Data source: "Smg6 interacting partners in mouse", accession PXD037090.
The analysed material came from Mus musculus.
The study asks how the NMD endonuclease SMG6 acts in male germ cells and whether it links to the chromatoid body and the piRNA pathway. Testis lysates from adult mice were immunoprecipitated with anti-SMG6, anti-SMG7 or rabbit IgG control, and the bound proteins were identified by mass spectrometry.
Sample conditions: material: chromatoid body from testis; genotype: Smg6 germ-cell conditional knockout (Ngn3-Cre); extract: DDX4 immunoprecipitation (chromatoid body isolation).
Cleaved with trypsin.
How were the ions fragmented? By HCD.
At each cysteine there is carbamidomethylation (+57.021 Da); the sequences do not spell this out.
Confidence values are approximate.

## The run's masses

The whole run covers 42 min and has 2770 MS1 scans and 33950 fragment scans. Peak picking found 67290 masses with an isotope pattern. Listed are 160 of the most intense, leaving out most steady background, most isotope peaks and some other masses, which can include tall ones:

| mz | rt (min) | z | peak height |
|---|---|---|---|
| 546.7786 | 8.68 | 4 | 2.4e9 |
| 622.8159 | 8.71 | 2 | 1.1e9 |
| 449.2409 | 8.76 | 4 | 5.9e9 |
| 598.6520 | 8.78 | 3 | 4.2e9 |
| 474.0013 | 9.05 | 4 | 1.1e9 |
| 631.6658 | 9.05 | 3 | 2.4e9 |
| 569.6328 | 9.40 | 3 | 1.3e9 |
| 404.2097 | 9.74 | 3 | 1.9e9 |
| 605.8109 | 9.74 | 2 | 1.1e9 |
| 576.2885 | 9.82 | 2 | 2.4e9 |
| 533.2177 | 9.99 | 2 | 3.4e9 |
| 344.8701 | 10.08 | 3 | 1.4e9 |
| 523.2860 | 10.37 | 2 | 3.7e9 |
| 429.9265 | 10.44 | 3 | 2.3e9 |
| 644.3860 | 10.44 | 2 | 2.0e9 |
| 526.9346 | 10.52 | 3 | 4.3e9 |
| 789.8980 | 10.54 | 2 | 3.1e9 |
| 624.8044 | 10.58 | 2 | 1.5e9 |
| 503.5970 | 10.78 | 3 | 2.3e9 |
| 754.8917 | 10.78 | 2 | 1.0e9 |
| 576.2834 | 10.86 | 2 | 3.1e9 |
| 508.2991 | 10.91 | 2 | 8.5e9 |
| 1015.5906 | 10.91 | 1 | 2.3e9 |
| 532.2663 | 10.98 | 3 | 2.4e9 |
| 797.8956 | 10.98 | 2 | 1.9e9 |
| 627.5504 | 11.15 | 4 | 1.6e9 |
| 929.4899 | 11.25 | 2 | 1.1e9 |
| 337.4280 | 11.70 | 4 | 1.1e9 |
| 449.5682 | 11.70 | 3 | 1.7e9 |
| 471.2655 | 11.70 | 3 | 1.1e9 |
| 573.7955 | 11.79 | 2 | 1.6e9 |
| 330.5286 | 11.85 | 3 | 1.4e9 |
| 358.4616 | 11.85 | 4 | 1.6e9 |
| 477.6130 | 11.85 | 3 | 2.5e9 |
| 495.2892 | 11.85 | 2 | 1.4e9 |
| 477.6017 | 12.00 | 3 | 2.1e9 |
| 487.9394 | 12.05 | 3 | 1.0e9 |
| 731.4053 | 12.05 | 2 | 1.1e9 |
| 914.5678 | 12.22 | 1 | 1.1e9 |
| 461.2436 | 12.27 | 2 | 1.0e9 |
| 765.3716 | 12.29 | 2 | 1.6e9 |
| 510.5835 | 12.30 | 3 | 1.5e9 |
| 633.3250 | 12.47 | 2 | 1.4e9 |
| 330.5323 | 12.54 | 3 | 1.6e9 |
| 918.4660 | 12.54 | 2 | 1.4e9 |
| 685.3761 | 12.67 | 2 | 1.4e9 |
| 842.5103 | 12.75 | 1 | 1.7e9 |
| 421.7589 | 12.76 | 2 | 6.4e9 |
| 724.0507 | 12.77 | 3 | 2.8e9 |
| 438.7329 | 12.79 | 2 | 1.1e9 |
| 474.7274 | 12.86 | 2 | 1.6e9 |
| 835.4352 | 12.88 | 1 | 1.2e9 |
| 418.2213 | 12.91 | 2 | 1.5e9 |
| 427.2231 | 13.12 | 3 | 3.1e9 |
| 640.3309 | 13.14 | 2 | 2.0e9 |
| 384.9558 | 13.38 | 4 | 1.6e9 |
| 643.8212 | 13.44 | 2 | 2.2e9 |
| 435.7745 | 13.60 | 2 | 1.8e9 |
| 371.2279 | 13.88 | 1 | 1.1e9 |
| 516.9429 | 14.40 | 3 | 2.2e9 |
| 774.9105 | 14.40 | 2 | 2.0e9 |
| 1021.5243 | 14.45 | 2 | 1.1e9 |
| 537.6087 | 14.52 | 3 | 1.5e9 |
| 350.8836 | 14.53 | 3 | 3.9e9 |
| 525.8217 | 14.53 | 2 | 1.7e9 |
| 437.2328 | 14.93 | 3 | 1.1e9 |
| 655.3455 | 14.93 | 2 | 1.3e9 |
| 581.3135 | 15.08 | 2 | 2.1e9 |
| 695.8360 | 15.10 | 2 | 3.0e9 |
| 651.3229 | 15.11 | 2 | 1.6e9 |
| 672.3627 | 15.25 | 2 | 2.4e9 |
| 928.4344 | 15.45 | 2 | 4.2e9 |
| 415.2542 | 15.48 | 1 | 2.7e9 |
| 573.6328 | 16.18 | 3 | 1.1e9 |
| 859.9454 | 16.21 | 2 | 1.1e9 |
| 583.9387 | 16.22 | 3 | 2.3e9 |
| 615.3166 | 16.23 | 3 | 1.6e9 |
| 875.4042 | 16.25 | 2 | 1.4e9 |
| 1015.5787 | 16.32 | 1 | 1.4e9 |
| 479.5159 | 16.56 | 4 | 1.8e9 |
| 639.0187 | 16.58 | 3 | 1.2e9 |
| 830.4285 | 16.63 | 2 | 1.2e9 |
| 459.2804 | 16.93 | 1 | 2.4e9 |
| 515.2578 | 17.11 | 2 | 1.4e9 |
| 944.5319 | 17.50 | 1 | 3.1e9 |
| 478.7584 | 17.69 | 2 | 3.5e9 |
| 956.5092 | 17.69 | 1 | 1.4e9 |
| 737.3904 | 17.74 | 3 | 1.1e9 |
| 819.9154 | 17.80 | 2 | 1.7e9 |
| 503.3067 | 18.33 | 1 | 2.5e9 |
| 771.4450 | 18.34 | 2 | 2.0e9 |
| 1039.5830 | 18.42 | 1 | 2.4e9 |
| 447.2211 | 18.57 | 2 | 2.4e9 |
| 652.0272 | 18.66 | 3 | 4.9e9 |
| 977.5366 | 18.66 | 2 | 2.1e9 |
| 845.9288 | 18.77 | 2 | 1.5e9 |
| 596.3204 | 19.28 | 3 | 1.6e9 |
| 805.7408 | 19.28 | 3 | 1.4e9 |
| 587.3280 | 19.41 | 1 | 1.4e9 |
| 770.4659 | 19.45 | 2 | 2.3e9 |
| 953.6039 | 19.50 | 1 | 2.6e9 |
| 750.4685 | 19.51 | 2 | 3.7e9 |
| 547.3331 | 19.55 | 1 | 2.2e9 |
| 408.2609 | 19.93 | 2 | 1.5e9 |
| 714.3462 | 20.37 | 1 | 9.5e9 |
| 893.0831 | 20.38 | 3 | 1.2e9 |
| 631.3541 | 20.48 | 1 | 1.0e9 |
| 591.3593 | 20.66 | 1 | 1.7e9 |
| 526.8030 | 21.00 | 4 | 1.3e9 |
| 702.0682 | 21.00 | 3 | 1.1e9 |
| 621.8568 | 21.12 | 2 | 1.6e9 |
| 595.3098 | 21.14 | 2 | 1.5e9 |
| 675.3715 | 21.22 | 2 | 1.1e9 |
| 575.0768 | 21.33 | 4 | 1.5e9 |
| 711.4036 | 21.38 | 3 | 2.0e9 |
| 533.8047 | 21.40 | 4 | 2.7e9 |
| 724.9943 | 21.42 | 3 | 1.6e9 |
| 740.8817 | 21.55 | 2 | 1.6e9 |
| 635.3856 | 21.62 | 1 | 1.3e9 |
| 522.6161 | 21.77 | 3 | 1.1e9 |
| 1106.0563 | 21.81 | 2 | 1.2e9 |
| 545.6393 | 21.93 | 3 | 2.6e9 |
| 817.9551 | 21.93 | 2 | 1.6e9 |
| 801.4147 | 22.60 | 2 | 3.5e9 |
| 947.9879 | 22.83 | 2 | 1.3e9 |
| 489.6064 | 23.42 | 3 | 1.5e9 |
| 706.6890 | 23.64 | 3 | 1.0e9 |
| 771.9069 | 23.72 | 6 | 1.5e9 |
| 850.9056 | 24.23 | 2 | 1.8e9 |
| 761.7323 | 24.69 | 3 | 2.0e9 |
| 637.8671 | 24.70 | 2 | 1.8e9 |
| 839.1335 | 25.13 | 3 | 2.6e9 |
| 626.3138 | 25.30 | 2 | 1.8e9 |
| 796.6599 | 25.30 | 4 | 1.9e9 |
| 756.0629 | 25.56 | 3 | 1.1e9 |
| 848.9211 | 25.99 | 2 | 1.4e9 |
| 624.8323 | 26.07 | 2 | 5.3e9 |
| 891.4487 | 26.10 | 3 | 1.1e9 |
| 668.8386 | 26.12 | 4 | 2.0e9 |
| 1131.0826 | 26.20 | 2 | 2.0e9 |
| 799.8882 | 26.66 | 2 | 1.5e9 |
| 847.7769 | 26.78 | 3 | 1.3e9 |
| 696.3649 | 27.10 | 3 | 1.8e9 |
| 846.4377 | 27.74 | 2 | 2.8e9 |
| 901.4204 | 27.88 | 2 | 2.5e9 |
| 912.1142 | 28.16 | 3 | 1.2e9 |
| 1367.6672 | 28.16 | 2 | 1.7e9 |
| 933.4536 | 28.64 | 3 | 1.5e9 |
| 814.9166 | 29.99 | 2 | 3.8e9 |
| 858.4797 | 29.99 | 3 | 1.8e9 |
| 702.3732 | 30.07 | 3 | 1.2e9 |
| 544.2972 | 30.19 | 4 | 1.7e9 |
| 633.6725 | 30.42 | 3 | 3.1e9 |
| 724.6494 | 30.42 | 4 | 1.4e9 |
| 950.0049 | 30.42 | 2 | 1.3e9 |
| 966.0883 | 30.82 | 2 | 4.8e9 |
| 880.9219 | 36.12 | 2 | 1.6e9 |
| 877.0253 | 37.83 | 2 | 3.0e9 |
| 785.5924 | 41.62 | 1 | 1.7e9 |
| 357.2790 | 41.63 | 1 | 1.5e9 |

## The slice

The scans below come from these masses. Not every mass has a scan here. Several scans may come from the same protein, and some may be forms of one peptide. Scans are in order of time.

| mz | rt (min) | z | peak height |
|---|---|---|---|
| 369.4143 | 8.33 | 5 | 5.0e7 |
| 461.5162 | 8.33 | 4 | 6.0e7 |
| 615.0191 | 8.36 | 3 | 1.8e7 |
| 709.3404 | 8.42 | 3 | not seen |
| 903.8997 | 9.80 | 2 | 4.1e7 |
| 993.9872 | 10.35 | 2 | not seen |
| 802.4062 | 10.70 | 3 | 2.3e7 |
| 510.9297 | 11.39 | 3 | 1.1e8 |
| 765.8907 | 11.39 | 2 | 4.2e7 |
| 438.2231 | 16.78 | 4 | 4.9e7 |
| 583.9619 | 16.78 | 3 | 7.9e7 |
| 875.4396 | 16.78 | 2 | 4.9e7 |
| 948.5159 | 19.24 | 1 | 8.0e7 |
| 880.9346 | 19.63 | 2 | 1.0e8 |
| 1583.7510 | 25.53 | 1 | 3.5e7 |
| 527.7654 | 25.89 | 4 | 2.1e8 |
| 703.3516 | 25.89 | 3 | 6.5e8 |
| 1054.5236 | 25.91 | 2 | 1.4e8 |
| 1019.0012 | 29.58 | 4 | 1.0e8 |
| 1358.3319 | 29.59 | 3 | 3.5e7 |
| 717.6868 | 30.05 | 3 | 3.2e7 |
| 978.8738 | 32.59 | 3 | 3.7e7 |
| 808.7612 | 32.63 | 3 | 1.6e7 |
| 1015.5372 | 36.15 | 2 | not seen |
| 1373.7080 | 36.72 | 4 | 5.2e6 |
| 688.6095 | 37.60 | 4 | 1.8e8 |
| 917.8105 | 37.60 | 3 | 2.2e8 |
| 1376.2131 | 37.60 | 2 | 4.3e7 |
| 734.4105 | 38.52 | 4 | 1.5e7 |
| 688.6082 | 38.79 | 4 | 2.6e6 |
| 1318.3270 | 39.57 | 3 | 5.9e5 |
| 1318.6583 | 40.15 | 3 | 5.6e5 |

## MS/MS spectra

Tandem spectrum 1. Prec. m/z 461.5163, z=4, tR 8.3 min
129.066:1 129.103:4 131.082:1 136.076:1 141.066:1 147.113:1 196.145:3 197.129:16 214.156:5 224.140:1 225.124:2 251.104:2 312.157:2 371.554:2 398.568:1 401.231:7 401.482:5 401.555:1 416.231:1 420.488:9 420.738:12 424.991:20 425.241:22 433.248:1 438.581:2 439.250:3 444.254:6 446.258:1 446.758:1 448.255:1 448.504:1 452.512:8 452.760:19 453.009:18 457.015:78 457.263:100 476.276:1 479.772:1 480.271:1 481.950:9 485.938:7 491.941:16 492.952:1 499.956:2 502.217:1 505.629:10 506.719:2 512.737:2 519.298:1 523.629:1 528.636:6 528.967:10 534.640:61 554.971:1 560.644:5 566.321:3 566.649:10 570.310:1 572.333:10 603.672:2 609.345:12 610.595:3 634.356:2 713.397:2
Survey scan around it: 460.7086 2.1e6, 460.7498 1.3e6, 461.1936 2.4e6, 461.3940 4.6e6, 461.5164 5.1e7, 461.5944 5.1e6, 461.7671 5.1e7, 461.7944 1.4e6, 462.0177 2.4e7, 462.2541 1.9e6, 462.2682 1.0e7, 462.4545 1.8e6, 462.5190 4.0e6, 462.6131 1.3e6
Top candidate: QLSALHRAPRPTRPDK
ID confidence: 0.99
Protein: Large ribosomal subunit protein eL15 (Rpl15, Q9CZM2)
Peaks accounted for:
  147.113 y1
  713.397 y6
  519.298 y9++
  398.568 y10+++
  444.254 y11+++
  481.950 y12+++
  505.629 y13+++
  534.640 y14+++
  401.231 y14++++
  572.333 y15+++
  566.321 b15+++
  129.103 y1-H2O
  224.140 b2-H2O
  225.124 b2-NH3
  312.157 b3-NH3
  214.156 a2
  457.015 p-H2O++++
  457.263 p-NH3++++
  401.482 y14++++ M+1

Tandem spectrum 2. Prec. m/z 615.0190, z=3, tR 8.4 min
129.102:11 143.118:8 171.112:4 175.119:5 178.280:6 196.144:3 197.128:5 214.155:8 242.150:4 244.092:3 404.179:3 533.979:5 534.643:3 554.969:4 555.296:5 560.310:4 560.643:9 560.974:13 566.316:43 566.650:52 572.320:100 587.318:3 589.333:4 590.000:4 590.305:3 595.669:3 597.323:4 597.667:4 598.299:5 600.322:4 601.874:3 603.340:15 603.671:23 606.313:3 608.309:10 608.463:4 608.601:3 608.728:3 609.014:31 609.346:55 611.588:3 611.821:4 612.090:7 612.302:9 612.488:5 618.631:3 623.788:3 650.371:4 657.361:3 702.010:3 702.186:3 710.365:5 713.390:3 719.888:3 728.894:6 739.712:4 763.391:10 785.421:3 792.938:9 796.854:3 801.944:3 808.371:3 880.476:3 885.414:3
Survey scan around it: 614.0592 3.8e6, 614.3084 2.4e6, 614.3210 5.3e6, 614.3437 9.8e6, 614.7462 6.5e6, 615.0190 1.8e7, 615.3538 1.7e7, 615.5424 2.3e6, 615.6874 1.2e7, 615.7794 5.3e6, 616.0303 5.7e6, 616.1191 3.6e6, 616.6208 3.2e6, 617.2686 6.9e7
Top candidate: QLSALHRAPRPTRPDK
ID confidence: 0.60
Protein: Large ribosomal subunit protein eL15 (Rpl15, Q9CZM2), if the peptide is right
Peaks accounted for:
  713.390 y6
  242.150 b2
  650.371 b6
  129.102 y1-H2O
  657.361 y11-NH3++
  792.938 y14-NH3++
  214.155 a2
  609.014 p-H2O+++
  609.346 p-NH3+++

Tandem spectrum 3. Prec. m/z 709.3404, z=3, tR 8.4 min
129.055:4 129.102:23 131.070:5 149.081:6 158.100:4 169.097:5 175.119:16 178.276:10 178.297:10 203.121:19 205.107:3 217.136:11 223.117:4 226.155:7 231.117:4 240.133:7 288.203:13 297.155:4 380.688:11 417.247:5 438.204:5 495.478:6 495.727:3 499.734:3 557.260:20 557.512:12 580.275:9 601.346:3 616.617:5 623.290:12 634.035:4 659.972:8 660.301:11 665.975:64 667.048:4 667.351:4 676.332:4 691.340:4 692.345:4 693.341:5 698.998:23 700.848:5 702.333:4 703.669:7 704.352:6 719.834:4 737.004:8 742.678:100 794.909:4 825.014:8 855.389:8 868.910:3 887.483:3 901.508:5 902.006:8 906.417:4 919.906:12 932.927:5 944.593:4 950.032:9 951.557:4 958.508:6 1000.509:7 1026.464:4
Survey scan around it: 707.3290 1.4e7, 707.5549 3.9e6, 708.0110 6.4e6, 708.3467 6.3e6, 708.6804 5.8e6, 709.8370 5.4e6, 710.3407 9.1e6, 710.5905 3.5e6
Top candidate: MIQQEHERQEREDELR
ID confidence: 0.60
Protein: CLK4-associating serine/arginine rich protein (Clasrp, Q8CFC7), if the peptide is right
Peaks accounted for:
  175.119 y1
  288.203 y2
  417.247 y3
  855.389 b13++
  919.906 b14++
  868.910 y13-NH3++
  932.927 y14-NH3++
  217.136 a2
  703.669 p-NH3+++

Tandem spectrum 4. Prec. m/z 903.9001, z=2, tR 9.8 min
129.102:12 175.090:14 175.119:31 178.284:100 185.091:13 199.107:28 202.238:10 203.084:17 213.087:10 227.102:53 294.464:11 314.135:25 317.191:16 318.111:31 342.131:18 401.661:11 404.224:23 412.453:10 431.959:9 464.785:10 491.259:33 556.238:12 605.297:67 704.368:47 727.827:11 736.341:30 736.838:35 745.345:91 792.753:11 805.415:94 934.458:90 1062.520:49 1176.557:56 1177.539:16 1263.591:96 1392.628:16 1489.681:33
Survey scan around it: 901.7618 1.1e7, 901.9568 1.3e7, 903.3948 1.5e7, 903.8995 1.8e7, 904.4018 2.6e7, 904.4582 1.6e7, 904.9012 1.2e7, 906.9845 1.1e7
Top candidate: MADPESNQETVNSSAAR
ID confidence: 0.99
Protein: E3 ubiquitin-protein ligase TRIP12 (Trip12, G5E870)
Peaks accounted for:
  175.119 y1
  317.191 y3
  404.224 y4
  491.259 y5
  605.297 y6
  704.368 y7
  805.415 y8
  934.458 y9
  1062.520 y10
  1176.557 y11
  1263.591 y12
  1392.628 y13
  1489.681 y14
  745.345 y14++
  203.084 b2
  318.111 b3
  736.341 y14-H2O++
  736.838 y14-NH3++
  175.090 a2
  185.091 int. DP-CO
  199.107 int. PE-CO
  213.087 int. DP
  227.102 int. PE
  314.135 int. PES
  342.131 int. DPE
  556.238 int. PESNQ

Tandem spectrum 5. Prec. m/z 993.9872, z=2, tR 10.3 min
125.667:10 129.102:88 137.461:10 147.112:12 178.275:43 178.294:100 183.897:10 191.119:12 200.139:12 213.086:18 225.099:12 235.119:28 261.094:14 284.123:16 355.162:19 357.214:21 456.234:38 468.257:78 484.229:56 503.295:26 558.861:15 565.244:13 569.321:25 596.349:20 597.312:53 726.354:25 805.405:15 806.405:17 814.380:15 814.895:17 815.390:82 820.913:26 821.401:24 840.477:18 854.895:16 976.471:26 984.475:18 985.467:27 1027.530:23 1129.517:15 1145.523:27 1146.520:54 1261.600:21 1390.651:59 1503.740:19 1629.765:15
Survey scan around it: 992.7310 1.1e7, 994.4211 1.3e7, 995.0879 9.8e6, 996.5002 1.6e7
Top candidate: AFQHIESFSETNKPHSK
ID confidence: 0.99
Protein: E3 ubiquitin-protein ligase TRIP12 (Trip12, G5E870)
Peaks accounted for:
  147.112 y1
  468.257 y4
  596.349 y5
  1027.530 y9
  1261.600 y11
  1390.651 y12
  1503.740 y13
  820.913 y14++
  484.229 b4
  597.312 b5
  726.354 b6
  129.102 y1-H2O
  191.119 a2
  456.234 a4
  569.321 a5
  985.467 p-NH3++

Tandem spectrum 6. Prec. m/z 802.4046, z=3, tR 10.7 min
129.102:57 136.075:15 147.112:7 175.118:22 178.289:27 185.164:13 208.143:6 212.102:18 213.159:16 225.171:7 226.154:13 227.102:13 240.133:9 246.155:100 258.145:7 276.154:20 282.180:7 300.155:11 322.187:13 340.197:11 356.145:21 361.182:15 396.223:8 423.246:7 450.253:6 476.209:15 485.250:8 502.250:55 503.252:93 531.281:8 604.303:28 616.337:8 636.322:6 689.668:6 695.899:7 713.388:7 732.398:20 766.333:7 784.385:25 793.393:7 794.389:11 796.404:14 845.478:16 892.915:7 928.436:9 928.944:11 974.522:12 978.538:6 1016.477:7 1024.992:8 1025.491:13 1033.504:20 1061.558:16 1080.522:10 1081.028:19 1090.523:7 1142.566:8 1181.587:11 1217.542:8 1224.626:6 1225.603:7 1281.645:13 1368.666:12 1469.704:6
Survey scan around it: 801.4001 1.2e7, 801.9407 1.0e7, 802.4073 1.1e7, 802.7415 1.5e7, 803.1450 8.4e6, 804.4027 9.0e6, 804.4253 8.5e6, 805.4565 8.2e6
Top candidate: KPNPLANSNTSGYSELKKDDAR
ID confidence: 0.99
Protein: E3 ubiquitin-protein ligase TRIP12 (Trip12, G5E870)
Peaks accounted for:
  175.118 y1
  246.155 y2
  361.182 y3
  476.209 y4
  604.303 y5
  732.398 y6
  845.478 y7
  423.246 y7++
  974.522 y8
  1061.558 y9
  531.281 y9++
  1224.626 y10
  1281.645 y11
  1368.666 y12
  1469.704 y13
  892.915 y16++
  928.436 y17++
  1033.504 y19++
  1090.523 y20++
  226.154 b2
  340.197 b3
  1181.587 b12
  1080.522 b20++
  1024.992 y19-NH3++
  208.143 b2-H2O
  322.187 b3-H2O
  796.404 p-H2O+++
  212.102 int. PN
  282.180 int. PLA
  396.223 int. NPLA
  136.075 immonium Y
  928.944 y17++ M+1
  1025.491 y19-NH3++ M+1
  1081.028 b20++ M+1

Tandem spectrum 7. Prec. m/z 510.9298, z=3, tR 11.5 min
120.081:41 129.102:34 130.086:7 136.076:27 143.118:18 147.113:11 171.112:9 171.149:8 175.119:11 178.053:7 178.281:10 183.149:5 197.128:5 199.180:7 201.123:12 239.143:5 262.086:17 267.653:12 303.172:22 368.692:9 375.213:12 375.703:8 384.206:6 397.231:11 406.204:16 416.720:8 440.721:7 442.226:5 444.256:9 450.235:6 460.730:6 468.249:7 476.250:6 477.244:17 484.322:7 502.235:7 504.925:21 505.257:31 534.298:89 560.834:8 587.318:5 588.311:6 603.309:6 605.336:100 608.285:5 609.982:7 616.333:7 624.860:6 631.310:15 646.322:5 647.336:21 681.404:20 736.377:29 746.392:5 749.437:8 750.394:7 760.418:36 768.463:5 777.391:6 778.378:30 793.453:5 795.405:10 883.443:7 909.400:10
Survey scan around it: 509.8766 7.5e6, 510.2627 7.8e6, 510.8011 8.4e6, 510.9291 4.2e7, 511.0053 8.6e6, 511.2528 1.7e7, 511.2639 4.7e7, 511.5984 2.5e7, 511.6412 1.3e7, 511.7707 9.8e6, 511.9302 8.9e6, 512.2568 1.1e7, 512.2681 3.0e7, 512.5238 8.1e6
Top candidate: QDKIYFMAGSSRK
ID confidence: 0.99
Protein: Endoplasmin (Hsp90b1, P08113)
Peaks accounted for:
  147.113 y1
  239.143 y4++
  534.298 y5
  267.653 y5++
  605.336 y6
  303.172 y6++
  736.377 y7
  368.692 y7++
  883.443 y8
  442.226 y8++
  795.405 b6
  129.102 y1-H2O
  130.086 y1-NH3
  588.311 y6-NH3
  468.249 b4-NH3
  631.310 b5-NH3
  777.391 b6-H2O
  778.378 b6-NH3
  504.925 p-H2O+++
  505.257 p-NH3+++
  120.081 immonium F
  136.076 immonium Y

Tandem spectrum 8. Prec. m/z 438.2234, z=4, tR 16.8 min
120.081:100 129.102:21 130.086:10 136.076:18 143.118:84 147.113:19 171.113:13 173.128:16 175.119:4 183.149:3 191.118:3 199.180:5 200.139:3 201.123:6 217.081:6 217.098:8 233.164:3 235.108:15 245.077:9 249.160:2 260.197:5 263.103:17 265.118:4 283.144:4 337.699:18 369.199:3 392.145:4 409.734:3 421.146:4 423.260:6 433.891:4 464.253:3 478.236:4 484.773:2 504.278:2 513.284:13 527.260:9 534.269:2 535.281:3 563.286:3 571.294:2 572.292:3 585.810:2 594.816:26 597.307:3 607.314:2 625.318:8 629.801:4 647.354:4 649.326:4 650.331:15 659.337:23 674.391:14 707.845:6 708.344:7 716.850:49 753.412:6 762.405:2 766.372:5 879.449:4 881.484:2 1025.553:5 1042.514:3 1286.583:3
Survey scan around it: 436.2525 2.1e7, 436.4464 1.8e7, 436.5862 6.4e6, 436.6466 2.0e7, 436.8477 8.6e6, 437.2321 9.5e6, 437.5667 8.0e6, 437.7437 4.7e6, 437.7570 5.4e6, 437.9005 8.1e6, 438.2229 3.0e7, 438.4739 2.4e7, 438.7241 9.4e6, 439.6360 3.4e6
Top candidate: GLFDEYGSKKSDYIK
ID confidence: 0.99
Protein: Endoplasmin (Hsp90b1, P08113)
Peaks accounted for:
  147.113 y1
  260.197 y2
  423.260 y3
  625.318 y5
  753.412 y6
  484.773 y8++
  1025.553 y9
  513.284 y9++
  594.816 y10++
  659.337 y11++
  716.850 y12++
  478.236 y12+++
  527.260 y13+++
  171.113 b2
  563.286 b10++
  129.102 y1-H2O
  130.086 y1-NH3
  607.314 y5-H2O
  504.278 y9-H2O++
  585.810 y10-H2O++
  650.331 y11-H2O++
  707.845 y12-H2O++
  708.344 y12-NH3++
  143.118 a2
  217.081 int. DE-CO
  235.108 int. FD-CO
  245.077 int. DE
  263.103 int. FD
  392.145 int. FDE
  120.081 immonium F
  136.076 immonium Y

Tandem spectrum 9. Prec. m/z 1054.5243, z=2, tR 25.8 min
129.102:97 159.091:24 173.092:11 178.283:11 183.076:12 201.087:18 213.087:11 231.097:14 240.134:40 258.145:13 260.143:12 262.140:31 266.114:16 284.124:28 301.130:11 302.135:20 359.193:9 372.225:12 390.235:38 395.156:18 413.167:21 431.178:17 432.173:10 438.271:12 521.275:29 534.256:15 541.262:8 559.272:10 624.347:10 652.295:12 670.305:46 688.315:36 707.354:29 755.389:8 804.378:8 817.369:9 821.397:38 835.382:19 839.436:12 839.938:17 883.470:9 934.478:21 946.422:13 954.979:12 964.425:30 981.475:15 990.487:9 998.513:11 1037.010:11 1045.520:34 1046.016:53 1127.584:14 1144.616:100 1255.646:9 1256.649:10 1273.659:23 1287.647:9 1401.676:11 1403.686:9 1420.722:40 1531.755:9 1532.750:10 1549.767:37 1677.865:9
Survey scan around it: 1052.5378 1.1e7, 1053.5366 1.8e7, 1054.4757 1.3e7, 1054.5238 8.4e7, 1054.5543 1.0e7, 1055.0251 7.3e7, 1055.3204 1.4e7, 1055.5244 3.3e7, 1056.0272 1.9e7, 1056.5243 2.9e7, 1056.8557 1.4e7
Top candidate: EATEKEFEPLLNWMKDK
ID confidence: 0.99
Protein: Endoplasmin (Hsp90b1, P08113)
Peaks accounted for:
  262.140 y2
  390.235 y3
  521.275 y4
  707.354 y5
  821.397 y6
  934.478 y7
  1144.616 y9
  1273.659 y10
  1420.722 y11
  1549.767 y12
  1677.865 y13
  839.436 y13++
  201.087 b2
  302.135 b3
  431.178 b4
  559.272 b5
  688.315 b6
  835.382 b7
  964.425 b8
  1287.647 b11
  1401.676 b12
  981.475 b16++
  129.102 y1-H2O
  372.225 y3-H2O
  804.378 y6-NH3
  1127.584 y9-NH3
  1255.646 y10-H2O
  1531.755 y12-H2O
  1532.750 y12-NH3
  183.076 b2-H2O
  284.124 b3-H2O
  413.167 b4-H2O
  541.262 b5-H2O
  670.305 b6-H2O
  817.369 b7-H2O
  946.422 b8-H2O
  173.092 a2
  1045.520 p-H2O++
  1046.016 p-NH3++
  213.087 int. TE-H2O
  231.097 int. TE
  240.134 int. EK-H2O
  258.145 int. EK
  260.143 int. MK
  301.130 int. NW
  359.193 int. TEK
  432.173 int. NWM
  438.271 int. PLLN
  534.256 int. EKEF
  624.347 int. PLLNW
  755.389 int. PLLNWM
  159.091 immonium W
  839.938 y13++ M+1
  1256.649 y10-H2O M+1

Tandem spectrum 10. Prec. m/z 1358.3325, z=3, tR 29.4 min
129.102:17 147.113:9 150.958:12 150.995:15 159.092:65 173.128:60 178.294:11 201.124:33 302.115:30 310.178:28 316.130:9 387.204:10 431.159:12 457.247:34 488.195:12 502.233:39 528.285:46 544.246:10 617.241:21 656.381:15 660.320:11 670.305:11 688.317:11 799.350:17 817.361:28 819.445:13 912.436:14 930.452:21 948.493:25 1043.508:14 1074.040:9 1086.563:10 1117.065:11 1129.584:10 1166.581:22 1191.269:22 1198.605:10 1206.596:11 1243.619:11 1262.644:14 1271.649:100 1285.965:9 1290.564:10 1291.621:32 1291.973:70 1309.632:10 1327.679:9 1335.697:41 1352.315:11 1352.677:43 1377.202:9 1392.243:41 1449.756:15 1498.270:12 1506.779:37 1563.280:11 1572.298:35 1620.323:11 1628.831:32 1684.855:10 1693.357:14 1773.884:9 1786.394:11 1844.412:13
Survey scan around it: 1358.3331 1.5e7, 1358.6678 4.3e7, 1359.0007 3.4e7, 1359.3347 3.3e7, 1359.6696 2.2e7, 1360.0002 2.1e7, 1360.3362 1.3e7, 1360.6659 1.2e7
Top candidate: TVWDWELMNDIKPIWQRPSKEVEEDEYKAFYK
ID confidence: 0.99
Protein: Endoplasmin (Hsp90b1, P08113)
Peaks accounted for:
  147.113 y1
  310.178 y2
  457.247 y3
  528.285 y4
  656.381 y5
  819.445 y6
  948.493 y7
  1166.581 y18++
  1271.649 y20++
  1335.697 y21++
  1392.243 y22++
  1449.756 y23++
  1506.779 y24++
  1572.298 y25++
  1628.831 y26++
  1693.357 y27++
  1786.394 y28++
  201.124 b2
  387.204 b3
  502.233 b4
  688.317 b5
  817.361 b6
  930.452 b7
  1290.564 b10
  1198.605 b19++
  1262.644 b20++
  1563.280 b25++
  129.102 y1-H2O
  1498.270 y24-NH3++
  1620.323 y26-NH3++
  1684.855 y27-NH3++
  670.305 b5-H2O
  799.350 b6-H2O
  912.436 b7-H2O
  173.128 a2
  660.320 a5
  1352.315 p-H2O+++
  1352.677 p-NH3+++
  302.115 int. WD
  316.130 int. WE
  431.159 int. DWE
  488.195 int. WDW
  544.246 int. DWEL
  617.241 int. WDWE
  159.092 immonium W

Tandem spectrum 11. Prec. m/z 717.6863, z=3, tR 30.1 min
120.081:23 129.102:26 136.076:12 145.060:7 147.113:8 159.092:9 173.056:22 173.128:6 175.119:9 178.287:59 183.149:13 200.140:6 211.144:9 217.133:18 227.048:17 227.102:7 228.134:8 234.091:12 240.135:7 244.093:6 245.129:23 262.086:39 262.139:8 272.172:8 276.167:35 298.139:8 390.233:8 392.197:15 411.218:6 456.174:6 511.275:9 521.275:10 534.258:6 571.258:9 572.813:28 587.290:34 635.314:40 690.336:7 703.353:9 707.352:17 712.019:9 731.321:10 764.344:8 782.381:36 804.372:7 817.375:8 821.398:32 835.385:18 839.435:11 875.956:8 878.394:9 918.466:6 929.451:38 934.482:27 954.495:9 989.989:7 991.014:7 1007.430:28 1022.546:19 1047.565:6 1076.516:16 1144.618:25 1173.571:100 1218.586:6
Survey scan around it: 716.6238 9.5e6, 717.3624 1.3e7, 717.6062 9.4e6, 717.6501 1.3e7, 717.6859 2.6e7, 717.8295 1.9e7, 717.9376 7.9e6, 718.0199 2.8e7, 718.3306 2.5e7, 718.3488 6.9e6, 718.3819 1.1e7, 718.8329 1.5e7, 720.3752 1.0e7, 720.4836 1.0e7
Relative to scan 9, the neutral mass is about 43.00 Da heavier. Recurring here: that scan's y2, y3, y4, y5, y6, y7, y9 and y13++. Moved by the same mass: that scan's b2 to 244.093, b6 to 731.321, b7 to 878.394, b8 to 1007.430.
Top candidate: (carb)-EATEKEFEPLLNWMKDK
ID confidence: 0.85
Protein: Endoplasmin (Hsp90b1, P08113)
Peaks accounted for:
  147.113 y1
  262.139 y2
  390.233 y3
  521.275 y4
  707.352 y5
  821.398 y6
  934.482 y7
  1047.565 y8
  1144.618 y9
  572.813 y9++
  839.435 y13++
  173.056 b1
  244.093 b2
  731.321 b6
  878.394 b7
  1007.430 b8
  129.102 y1-H2O
  804.372 y6-NH3
  456.174 b4-H2O
  145.060 a1
  534.258 int. EKEF
  120.081 immonium F
  159.092 immonium W

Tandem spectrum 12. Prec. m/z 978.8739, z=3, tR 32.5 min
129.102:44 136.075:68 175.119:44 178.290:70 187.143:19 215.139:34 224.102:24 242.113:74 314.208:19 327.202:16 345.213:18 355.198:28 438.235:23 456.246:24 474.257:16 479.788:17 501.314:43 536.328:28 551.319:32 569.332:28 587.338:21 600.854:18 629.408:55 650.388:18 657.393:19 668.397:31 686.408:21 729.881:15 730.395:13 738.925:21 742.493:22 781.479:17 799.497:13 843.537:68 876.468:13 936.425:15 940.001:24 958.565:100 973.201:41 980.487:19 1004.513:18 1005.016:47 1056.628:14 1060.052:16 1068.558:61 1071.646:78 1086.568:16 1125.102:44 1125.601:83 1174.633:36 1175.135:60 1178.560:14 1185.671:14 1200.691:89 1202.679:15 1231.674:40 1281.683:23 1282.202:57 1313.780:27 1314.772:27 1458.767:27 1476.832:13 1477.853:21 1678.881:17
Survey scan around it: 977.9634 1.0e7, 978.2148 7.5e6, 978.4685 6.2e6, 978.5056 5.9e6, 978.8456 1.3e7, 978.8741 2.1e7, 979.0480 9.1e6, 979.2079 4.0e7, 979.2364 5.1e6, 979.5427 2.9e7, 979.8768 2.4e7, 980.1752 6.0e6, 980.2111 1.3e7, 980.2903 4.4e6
Top candidate: GTTITLVLKEEASDYLELDTIKNLVR
ID confidence: 0.99
Protein: Endoplasmin (Hsp90b1, P08113)
Peaks accounted for:
  175.119 y1
  501.314 y4
  629.408 y5
  742.493 y6
  843.537 y7
  958.565 y8
  479.788 y8++
  1071.646 y9
  536.328 y9++
  1200.691 y10
  600.854 y10++
  1313.780 y11
  657.393 y11++
  1476.832 y12
  738.925 y12++
  1678.881 y14
  940.001 y16++
  1004.513 y17++
  1068.558 y18++
  1125.102 y19++
  1174.633 y20++
  474.257 b5
  587.338 b6
  686.408 b7
  799.497 b8
  1056.628 b10
  1185.671 b11
  1458.767 b14
  729.881 b14++
  1060.052 y18-NH3++
  242.113 b3-H2O
  355.198 b4-H2O
  456.246 b5-H2O
  569.332 b6-H2O
  668.397 b7-H2O
  781.479 b8-H2O
  973.201 p-NH3+++
  187.143 int. TI-CO
  215.139 int. TI
  314.208 int. TLV
  327.202 int. NLV
  136.075 immonium Y
  1125.601 y19++ M+1
  1175.135 y20++ M+1
  1314.772 y11 M+1

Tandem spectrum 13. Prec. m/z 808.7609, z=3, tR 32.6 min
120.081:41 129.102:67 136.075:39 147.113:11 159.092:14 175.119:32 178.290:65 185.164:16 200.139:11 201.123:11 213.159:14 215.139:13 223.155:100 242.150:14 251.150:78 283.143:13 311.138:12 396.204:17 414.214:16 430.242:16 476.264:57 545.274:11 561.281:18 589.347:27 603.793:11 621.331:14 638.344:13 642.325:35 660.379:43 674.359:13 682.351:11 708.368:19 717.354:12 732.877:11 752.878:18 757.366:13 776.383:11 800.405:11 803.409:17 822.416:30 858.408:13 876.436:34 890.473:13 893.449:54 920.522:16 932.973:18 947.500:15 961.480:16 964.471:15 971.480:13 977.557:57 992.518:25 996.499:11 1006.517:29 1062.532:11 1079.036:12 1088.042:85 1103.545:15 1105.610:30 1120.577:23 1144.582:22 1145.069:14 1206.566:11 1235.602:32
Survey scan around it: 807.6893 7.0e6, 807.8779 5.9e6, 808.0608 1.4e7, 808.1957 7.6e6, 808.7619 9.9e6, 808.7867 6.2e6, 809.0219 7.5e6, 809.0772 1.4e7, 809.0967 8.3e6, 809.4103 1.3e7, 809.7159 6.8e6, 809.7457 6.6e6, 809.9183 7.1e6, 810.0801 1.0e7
Top candidate: GSQEGTKYIQNLQGLFALPFGR
ID confidence: 0.90
Protein: E3 ubiquitin-protein ligase TRIP12 (Trip12, G5E870)
Peaks accounted for:
  175.119 y1
  476.264 y4
  589.347 y5
  660.379 y6
  920.522 y8
  977.557 y9
  1105.610 y10
  964.471 b9
  1206.566 b11
  603.793 b11++
  752.878 b14++
  800.405 b15-H2O++
  120.081 immonium F
  136.075 immonium Y
Apparently also in the isolation window: HIYFITGETKDQVANSAFVER (3+, m/z 809.08): b2 251.150, b3 414.214, b4 561.281, y5 621.331, y6 708.368, y8 893.449, b8 961.480, y9 992.518, y10 1120.577, y11 1235.602

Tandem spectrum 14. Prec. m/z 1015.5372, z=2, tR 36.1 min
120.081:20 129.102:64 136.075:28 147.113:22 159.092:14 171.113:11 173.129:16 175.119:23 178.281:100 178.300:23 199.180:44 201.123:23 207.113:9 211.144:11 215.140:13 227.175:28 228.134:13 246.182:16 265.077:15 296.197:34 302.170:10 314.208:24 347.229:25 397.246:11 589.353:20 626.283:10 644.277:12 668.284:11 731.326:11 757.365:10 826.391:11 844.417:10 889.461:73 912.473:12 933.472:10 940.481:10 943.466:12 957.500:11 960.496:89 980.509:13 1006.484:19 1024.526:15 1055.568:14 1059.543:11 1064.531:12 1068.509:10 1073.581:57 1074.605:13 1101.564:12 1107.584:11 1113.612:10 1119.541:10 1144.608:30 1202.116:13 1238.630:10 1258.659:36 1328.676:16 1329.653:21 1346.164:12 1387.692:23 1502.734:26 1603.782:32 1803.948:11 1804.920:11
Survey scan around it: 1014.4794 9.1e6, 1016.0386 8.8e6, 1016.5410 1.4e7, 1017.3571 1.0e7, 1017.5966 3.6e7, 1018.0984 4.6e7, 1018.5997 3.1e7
Top candidate: LISLTDENALAGNEELTVK
ID confidence: 0.99
Protein: Endoplasmin (Hsp90b1, P08113)
Peaks accounted for:
  147.113 y1
  246.182 y2
  347.229 y3
  589.353 y5
  889.461 y8
  960.496 y9
  1073.581 y10
  1144.608 y11
  1258.659 y12
  1387.692 y13
  1502.734 y14
  1603.782 y15
  227.175 b2
  314.208 b3
  957.500 b9
  129.102 y1-H2O
  943.466 y9-NH3
  1055.568 y10-H2O
  296.197 b3-H2O
  199.180 a2
  173.129 int. IS-CO
  201.123 int. IS
  215.140 int. LT
  302.170 int. SLT

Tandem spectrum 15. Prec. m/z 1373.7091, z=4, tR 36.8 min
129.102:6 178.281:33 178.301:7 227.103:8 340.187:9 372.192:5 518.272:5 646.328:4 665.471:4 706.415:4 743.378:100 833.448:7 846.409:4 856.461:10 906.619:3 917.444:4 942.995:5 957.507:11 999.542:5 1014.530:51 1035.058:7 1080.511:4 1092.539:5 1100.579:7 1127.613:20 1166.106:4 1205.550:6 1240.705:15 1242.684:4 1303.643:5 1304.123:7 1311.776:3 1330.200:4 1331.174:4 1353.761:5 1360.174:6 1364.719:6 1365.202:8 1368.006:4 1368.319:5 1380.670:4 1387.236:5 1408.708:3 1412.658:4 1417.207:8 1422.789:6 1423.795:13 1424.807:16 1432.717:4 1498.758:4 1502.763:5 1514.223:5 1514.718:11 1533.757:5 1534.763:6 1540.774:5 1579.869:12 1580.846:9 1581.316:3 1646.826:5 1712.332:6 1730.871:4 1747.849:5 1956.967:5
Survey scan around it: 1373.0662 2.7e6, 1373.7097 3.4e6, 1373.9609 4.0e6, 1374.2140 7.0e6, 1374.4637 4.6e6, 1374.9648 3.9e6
Top candidate: no peptide assigned

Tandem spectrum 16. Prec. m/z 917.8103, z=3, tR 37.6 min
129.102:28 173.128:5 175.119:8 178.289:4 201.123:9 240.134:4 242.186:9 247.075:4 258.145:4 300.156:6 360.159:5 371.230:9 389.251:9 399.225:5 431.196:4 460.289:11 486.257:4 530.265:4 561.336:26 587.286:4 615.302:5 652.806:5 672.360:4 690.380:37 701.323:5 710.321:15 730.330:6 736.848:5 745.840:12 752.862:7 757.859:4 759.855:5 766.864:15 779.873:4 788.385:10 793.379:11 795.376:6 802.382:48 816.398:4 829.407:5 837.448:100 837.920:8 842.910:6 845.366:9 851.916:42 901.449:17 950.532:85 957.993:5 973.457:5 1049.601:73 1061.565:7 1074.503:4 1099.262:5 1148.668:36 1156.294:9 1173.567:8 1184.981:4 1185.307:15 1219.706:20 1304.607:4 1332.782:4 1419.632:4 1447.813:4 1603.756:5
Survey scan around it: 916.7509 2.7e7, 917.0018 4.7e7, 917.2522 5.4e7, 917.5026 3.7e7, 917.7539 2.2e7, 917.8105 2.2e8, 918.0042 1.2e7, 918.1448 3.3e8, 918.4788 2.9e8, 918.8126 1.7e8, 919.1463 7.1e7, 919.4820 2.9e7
Top candidate: IKEDEDDKTVMDLAVVLFETATLR
ID confidence: 0.99
Protein: Endoplasmin (Hsp90b1, P08113)
Peaks accounted for:
  175.119 y1
  389.251 y3
  460.289 y4
  561.336 y5
  690.380 y6
  837.448 y7
  950.532 y8
  1049.601 y9
  1148.668 y10
  1219.706 y11
  1332.782 y12
  1447.813 y13
  242.186 b2
  371.230 b3
  486.257 b4
  615.302 b5
  730.330 b6
  973.457 b8
  1074.503 b9
  1173.567 b10
  587.286 b10++
  1304.607 b11
  652.806 b11++
  1419.632 b12
  710.321 b12++
  766.864 b13++
  1603.756 b14
  802.382 b14++
  851.916 b15++
  901.449 b16++
  957.993 b17++
  757.859 b13-H2O++
  793.379 b14-H2O++
  842.910 b15-H2O++
  173.128 int. TV-CO
  201.123 int. TV
  240.134 int. KE-H2O
  247.075 int. MD
  258.145 int. KE
  300.156 int. DLA
  360.159 int. MDL
  399.225 int. DLAV
  431.196 int. MDLA

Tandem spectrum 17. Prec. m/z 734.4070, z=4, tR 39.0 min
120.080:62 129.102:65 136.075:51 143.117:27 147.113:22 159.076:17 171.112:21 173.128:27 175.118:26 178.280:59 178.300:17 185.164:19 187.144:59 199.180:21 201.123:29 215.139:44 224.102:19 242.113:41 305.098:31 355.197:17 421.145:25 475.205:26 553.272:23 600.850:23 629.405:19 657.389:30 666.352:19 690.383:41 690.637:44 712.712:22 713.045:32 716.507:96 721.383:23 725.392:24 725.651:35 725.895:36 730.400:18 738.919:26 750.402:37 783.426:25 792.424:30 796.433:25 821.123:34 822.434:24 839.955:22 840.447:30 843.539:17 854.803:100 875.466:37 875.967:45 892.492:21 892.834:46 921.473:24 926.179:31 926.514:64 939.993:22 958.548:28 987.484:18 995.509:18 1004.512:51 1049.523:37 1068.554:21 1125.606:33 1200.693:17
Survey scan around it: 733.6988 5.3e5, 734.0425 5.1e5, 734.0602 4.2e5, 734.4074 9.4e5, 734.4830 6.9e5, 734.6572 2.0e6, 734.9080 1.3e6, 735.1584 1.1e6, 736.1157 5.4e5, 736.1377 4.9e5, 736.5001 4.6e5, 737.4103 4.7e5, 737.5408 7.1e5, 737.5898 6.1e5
Same neutral mass as scan 12, in a different charge state, but 6 min later. Shared peaks include that scan's y7, y10, y10++, y11++, y12++, y16++, y17++ and y18++.
Top candidate: GTTITLVLKEEASDYLELDTIKNLVR
ID confidence: 0.99
Protein: Endoplasmin (Hsp90b1, P08113)
Peaks accounted for:
  175.118 y1
  629.405 y5
  843.539 y7
  1200.693 y10
  600.850 y10++
  657.389 y11++
  738.919 y12++
  796.433 y13++
  839.955 y14++
  875.466 y15++
  939.993 y16++
  1004.512 y17++
  1068.554 y18++
  712.712 y18+++
  750.402 y19+++
  783.426 y20+++
  821.123 y21+++
  854.803 y22+++
  892.492 y23+++
  926.179 y24+++
  159.076 b2
  730.400 y12-NH3++
  995.509 y17-H2O++
  242.113 b3-H2O
  355.197 b4-H2O
  721.383 b14-NH3++
  136.075 immonium Y
  713.045 y18+++ M+1
  875.967 y15++ M+1
  892.834 y23+++ M+1
  926.514 y24+++ M+1

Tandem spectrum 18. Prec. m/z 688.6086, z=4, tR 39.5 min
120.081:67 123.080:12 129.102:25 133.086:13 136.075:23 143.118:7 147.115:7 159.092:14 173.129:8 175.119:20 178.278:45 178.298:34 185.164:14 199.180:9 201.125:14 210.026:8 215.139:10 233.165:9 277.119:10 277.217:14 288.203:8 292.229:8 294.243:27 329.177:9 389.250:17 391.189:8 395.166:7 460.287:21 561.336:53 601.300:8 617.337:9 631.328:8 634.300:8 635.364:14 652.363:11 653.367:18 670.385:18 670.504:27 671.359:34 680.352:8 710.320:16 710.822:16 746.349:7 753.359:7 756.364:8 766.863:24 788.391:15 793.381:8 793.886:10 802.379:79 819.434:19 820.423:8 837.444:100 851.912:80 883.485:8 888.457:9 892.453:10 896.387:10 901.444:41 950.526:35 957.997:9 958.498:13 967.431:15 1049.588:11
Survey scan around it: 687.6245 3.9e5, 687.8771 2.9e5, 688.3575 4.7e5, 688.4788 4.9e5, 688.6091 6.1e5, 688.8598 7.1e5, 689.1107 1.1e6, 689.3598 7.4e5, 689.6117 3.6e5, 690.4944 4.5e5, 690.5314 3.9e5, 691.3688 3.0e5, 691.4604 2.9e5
Same neutral mass as scan 16, in a different charge state, but 2 min later. Shared peaks include scan 16's b17++, y1, y3, y4, y5, y7, y8 and y9.
Top candidate: IKEDEDDKTVMDLAVVLFETATLR
ID confidence: 0.90
Protein: Endoplasmin (Hsp90b1, P08113)
Peaks accounted for:
  175.119 y1
  288.203 y2
  389.250 y3
  460.287 y4
  561.336 y5
  837.444 y7
  950.526 y8
  1049.588 y9
  710.320 b12++
  766.863 b13++
  802.379 b14++
  851.912 b15++
  901.444 b16++
  601.300 b16+++
  957.997 b17++
  788.391 b21+++
  819.434 y7-H2O
  820.423 y7-NH3
  793.381 b14-H2O++
  892.453 b16-H2O++
  173.129 int. TV-CO
  201.125 int. TV
  215.139 int. TL
  277.119 int. FE
  120.081 immonium F
  710.822 b12++ M+1
  793.886 b14-H2O++ M+1
  958.498 b17++ M+1

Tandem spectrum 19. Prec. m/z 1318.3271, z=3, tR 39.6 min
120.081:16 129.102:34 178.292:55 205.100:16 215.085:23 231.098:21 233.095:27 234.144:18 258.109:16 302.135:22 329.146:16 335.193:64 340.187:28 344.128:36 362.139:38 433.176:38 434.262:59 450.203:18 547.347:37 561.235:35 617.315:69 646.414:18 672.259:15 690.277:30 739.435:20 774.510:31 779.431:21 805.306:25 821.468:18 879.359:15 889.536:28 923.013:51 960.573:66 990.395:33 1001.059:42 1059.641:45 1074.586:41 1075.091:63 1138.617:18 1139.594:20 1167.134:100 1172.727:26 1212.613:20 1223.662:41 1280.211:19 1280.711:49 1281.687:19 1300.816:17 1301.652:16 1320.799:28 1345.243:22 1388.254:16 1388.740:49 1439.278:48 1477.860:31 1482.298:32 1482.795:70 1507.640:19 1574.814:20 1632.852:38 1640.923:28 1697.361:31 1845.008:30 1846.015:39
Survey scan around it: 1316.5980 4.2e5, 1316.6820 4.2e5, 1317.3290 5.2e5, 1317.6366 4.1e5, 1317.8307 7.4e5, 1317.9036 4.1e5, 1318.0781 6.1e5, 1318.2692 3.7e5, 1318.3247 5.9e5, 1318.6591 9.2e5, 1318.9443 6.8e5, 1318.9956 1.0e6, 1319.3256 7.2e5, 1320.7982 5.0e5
Top candidate: MTEAQEDGQSTSELIGQFGVGFYSAFLVADKVIVTSK
ID confidence: 0.99
Protein: Endoplasmin (Hsp90b1, P08113)
Peaks accounted for:
  234.144 y2
  335.193 y3
  434.262 y4
  547.347 y5
  646.414 y6
  774.510 y7
  889.536 y8
  960.573 y9
  1059.641 y10
  1172.727 y11
  1477.860 y14
  739.435 y14++
  1640.923 y15
  1845.008 y17
  923.013 y17++
  1001.059 y19++
  1074.586 y20++
  1138.617 y21++
  1167.134 y22++
  1280.211 y24++
  1388.254 y26++
  1482.298 y28++
  233.095 b2
  362.139 b3
  433.176 b4
  561.235 b5
  690.277 b6
  805.306 b7
  129.102 y1-H2O
  215.085 b2-H2O
  344.128 b3-H2O
  205.100 a2
  231.098 int. TE
  258.109 int. QE
  302.135 int. TEA
  329.146 int. EAQ
  120.081 immonium F
  1075.091 y20++ M+1
  1280.711 y24++ M+1
  1482.795 y28++ M+1
  1846.015 y17 M+1

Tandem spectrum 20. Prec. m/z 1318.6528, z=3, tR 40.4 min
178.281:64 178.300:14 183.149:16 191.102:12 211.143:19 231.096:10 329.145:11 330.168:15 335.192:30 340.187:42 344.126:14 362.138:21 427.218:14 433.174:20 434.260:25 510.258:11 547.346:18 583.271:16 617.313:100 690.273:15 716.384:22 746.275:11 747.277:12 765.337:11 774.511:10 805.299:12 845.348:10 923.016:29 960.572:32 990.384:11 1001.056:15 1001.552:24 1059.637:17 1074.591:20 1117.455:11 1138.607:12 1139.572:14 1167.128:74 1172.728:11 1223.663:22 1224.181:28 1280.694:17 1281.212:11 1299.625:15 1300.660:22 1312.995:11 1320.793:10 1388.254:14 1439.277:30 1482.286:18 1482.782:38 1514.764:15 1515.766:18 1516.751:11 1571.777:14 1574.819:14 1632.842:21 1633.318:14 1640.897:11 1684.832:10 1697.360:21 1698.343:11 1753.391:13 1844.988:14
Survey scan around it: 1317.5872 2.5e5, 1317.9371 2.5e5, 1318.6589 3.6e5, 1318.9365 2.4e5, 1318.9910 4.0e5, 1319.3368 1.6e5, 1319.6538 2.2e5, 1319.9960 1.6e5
Top candidate: MTEAQEDGQ(deam)STSELIGQFGVGFYSAFLVADKVIVTSK
ID confidence: 0.15
Other contenders: MTEAQEDGQSTSELIGQFGVGFYSAFLVADKVIVTSK with an M+1 precursor (confidence 0.10); MTEAQEDGQSTSELIGQ(deam)FGVGFYSAFLVADKVIVTSK (confidence 0.10)
Protein: Endoplasmin (Hsp90b1, P08113), if the peptide is right
Peaks accounted for (top candidate):
  335.192 y3
  434.260 y4
  547.346 y5
  774.511 y7
  960.572 y9
  1059.637 y10
  1172.728 y11
  1640.897 y15
  1844.988 y17
  923.016 y17++
  1001.056 y19++
  1074.591 y20++
  1138.607 y21++
  1167.128 y22++
  1223.663 y23++
  1388.254 y26++
  1482.286 y28++
  1632.842 y31++
  1697.360 y32++
  362.138 b3
  433.174 b4
  690.273 b6
  805.299 b7
  344.126 b3-H2O
  1312.995 p-NH3+++
  329.145 int. EAQ
  330.168 int. SEL
  1001.552 y19++ M+1
  1482.782 y28++ M+1

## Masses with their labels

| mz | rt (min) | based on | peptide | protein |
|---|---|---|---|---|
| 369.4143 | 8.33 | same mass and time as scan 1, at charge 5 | QLSALHRAPRPTRPDK | Rpl15 |
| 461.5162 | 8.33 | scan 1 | QLSALHRAPRPTRPDK | Rpl15 |
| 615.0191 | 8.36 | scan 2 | QLSALHRAPRPTRPDK (uncertain) | Rpl15, if the peptide is right |
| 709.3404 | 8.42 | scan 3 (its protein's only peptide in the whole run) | MIQQEHERQEREDELR (uncertain) | Clasrp, if the peptide is right (rests on one peptide) |
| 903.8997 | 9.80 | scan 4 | MADPESNQETVNSSAAR | Trip12 |
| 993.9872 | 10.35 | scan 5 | AFQHIESFSETNKPHSK | Trip12 |
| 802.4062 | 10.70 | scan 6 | KPNPLANSNTSGYSELKKDDAR | Trip12 |
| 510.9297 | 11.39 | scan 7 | QDKIYFMAGSSRK | Hsp90b1 |
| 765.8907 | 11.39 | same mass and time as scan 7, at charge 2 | QDKIYFMAGSSRK | Hsp90b1 |
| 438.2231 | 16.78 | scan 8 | GLFDEYGSKKSDYIK | Hsp90b1 |
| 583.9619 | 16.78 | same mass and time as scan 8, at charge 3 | GLFDEYGSKKSDYIK | Hsp90b1 |
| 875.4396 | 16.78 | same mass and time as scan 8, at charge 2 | GLFDEYGSKKSDYIK | Hsp90b1 |
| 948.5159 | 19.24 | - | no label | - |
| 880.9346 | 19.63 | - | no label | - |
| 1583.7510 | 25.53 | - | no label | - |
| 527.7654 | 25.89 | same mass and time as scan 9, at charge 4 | EATEKEFEPLLNWMKDK | Hsp90b1 |
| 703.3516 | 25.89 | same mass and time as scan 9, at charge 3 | EATEKEFEPLLNWMKDK | Hsp90b1 |
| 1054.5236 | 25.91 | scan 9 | EATEKEFEPLLNWMKDK | Hsp90b1 |
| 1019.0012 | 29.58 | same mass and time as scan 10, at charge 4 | TVWDWELMNDIKPIWQRPSKEVEEDEYKAFYK | Hsp90b1 |
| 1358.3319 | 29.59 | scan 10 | TVWDWELMNDIKPIWQRPSKEVEEDEYKAFYK | Hsp90b1 |
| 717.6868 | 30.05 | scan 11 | (carb)-EATEKEFEPLLNWMKDK | Hsp90b1 |
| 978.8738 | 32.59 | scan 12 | GTTITLVLKEEASDYLELDTIKNLVR | Hsp90b1 |
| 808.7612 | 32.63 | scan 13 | GSQEGTKYIQNLQGLFALPFGR | Trip12 |
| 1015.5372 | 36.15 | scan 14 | LISLTDENALAGNEELTVK | Hsp90b1 |
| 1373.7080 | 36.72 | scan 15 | no label | - |
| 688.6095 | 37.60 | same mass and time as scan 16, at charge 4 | IKEDEDDKTVMDLAVVLFETATLR | Hsp90b1 |
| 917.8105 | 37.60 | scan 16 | IKEDEDDKTVMDLAVVLFETATLR | Hsp90b1 |
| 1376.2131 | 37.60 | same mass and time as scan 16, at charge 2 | IKEDEDDKTVMDLAVVLFETATLR | Hsp90b1 |
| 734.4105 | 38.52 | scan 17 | GTTITLVLKEEASDYLELDTIKNLVR | Hsp90b1 |
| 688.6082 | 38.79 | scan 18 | IKEDEDDKTVMDLAVVLFETATLR | Hsp90b1 |
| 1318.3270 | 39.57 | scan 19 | MTEAQEDGQSTSELIGQFGVGFYSAFLVADKVIVTSK | Hsp90b1 |
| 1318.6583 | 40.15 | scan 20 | MTEAQEDGQ(deam)STSELIGQFGVGFYSAFLVADKVIVTSK (only a guess) | Hsp90b1, if the peptide is right |

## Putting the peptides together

- Scans 4, 5, 6 and 13: 4 peptides of E3 ubiquitin-protein ligase TRIP12 (Trip12, G5E870). These scans cover residues 94-110, 356-372, 832-853 and 1695-1716 of its 2025 residues.
- Scans 7, 8, 9, 10, 11, 12, 14, 16, 17, 18 and 19: 8 peptides of Endoplasmin (Hsp90b1, P08113). These scans cover residues 117-135, 178-214, 244-269, 329-360, 396-410, 535-547, 609-625 and 701-724 of its 802 residues. Scan 20 may belong here too.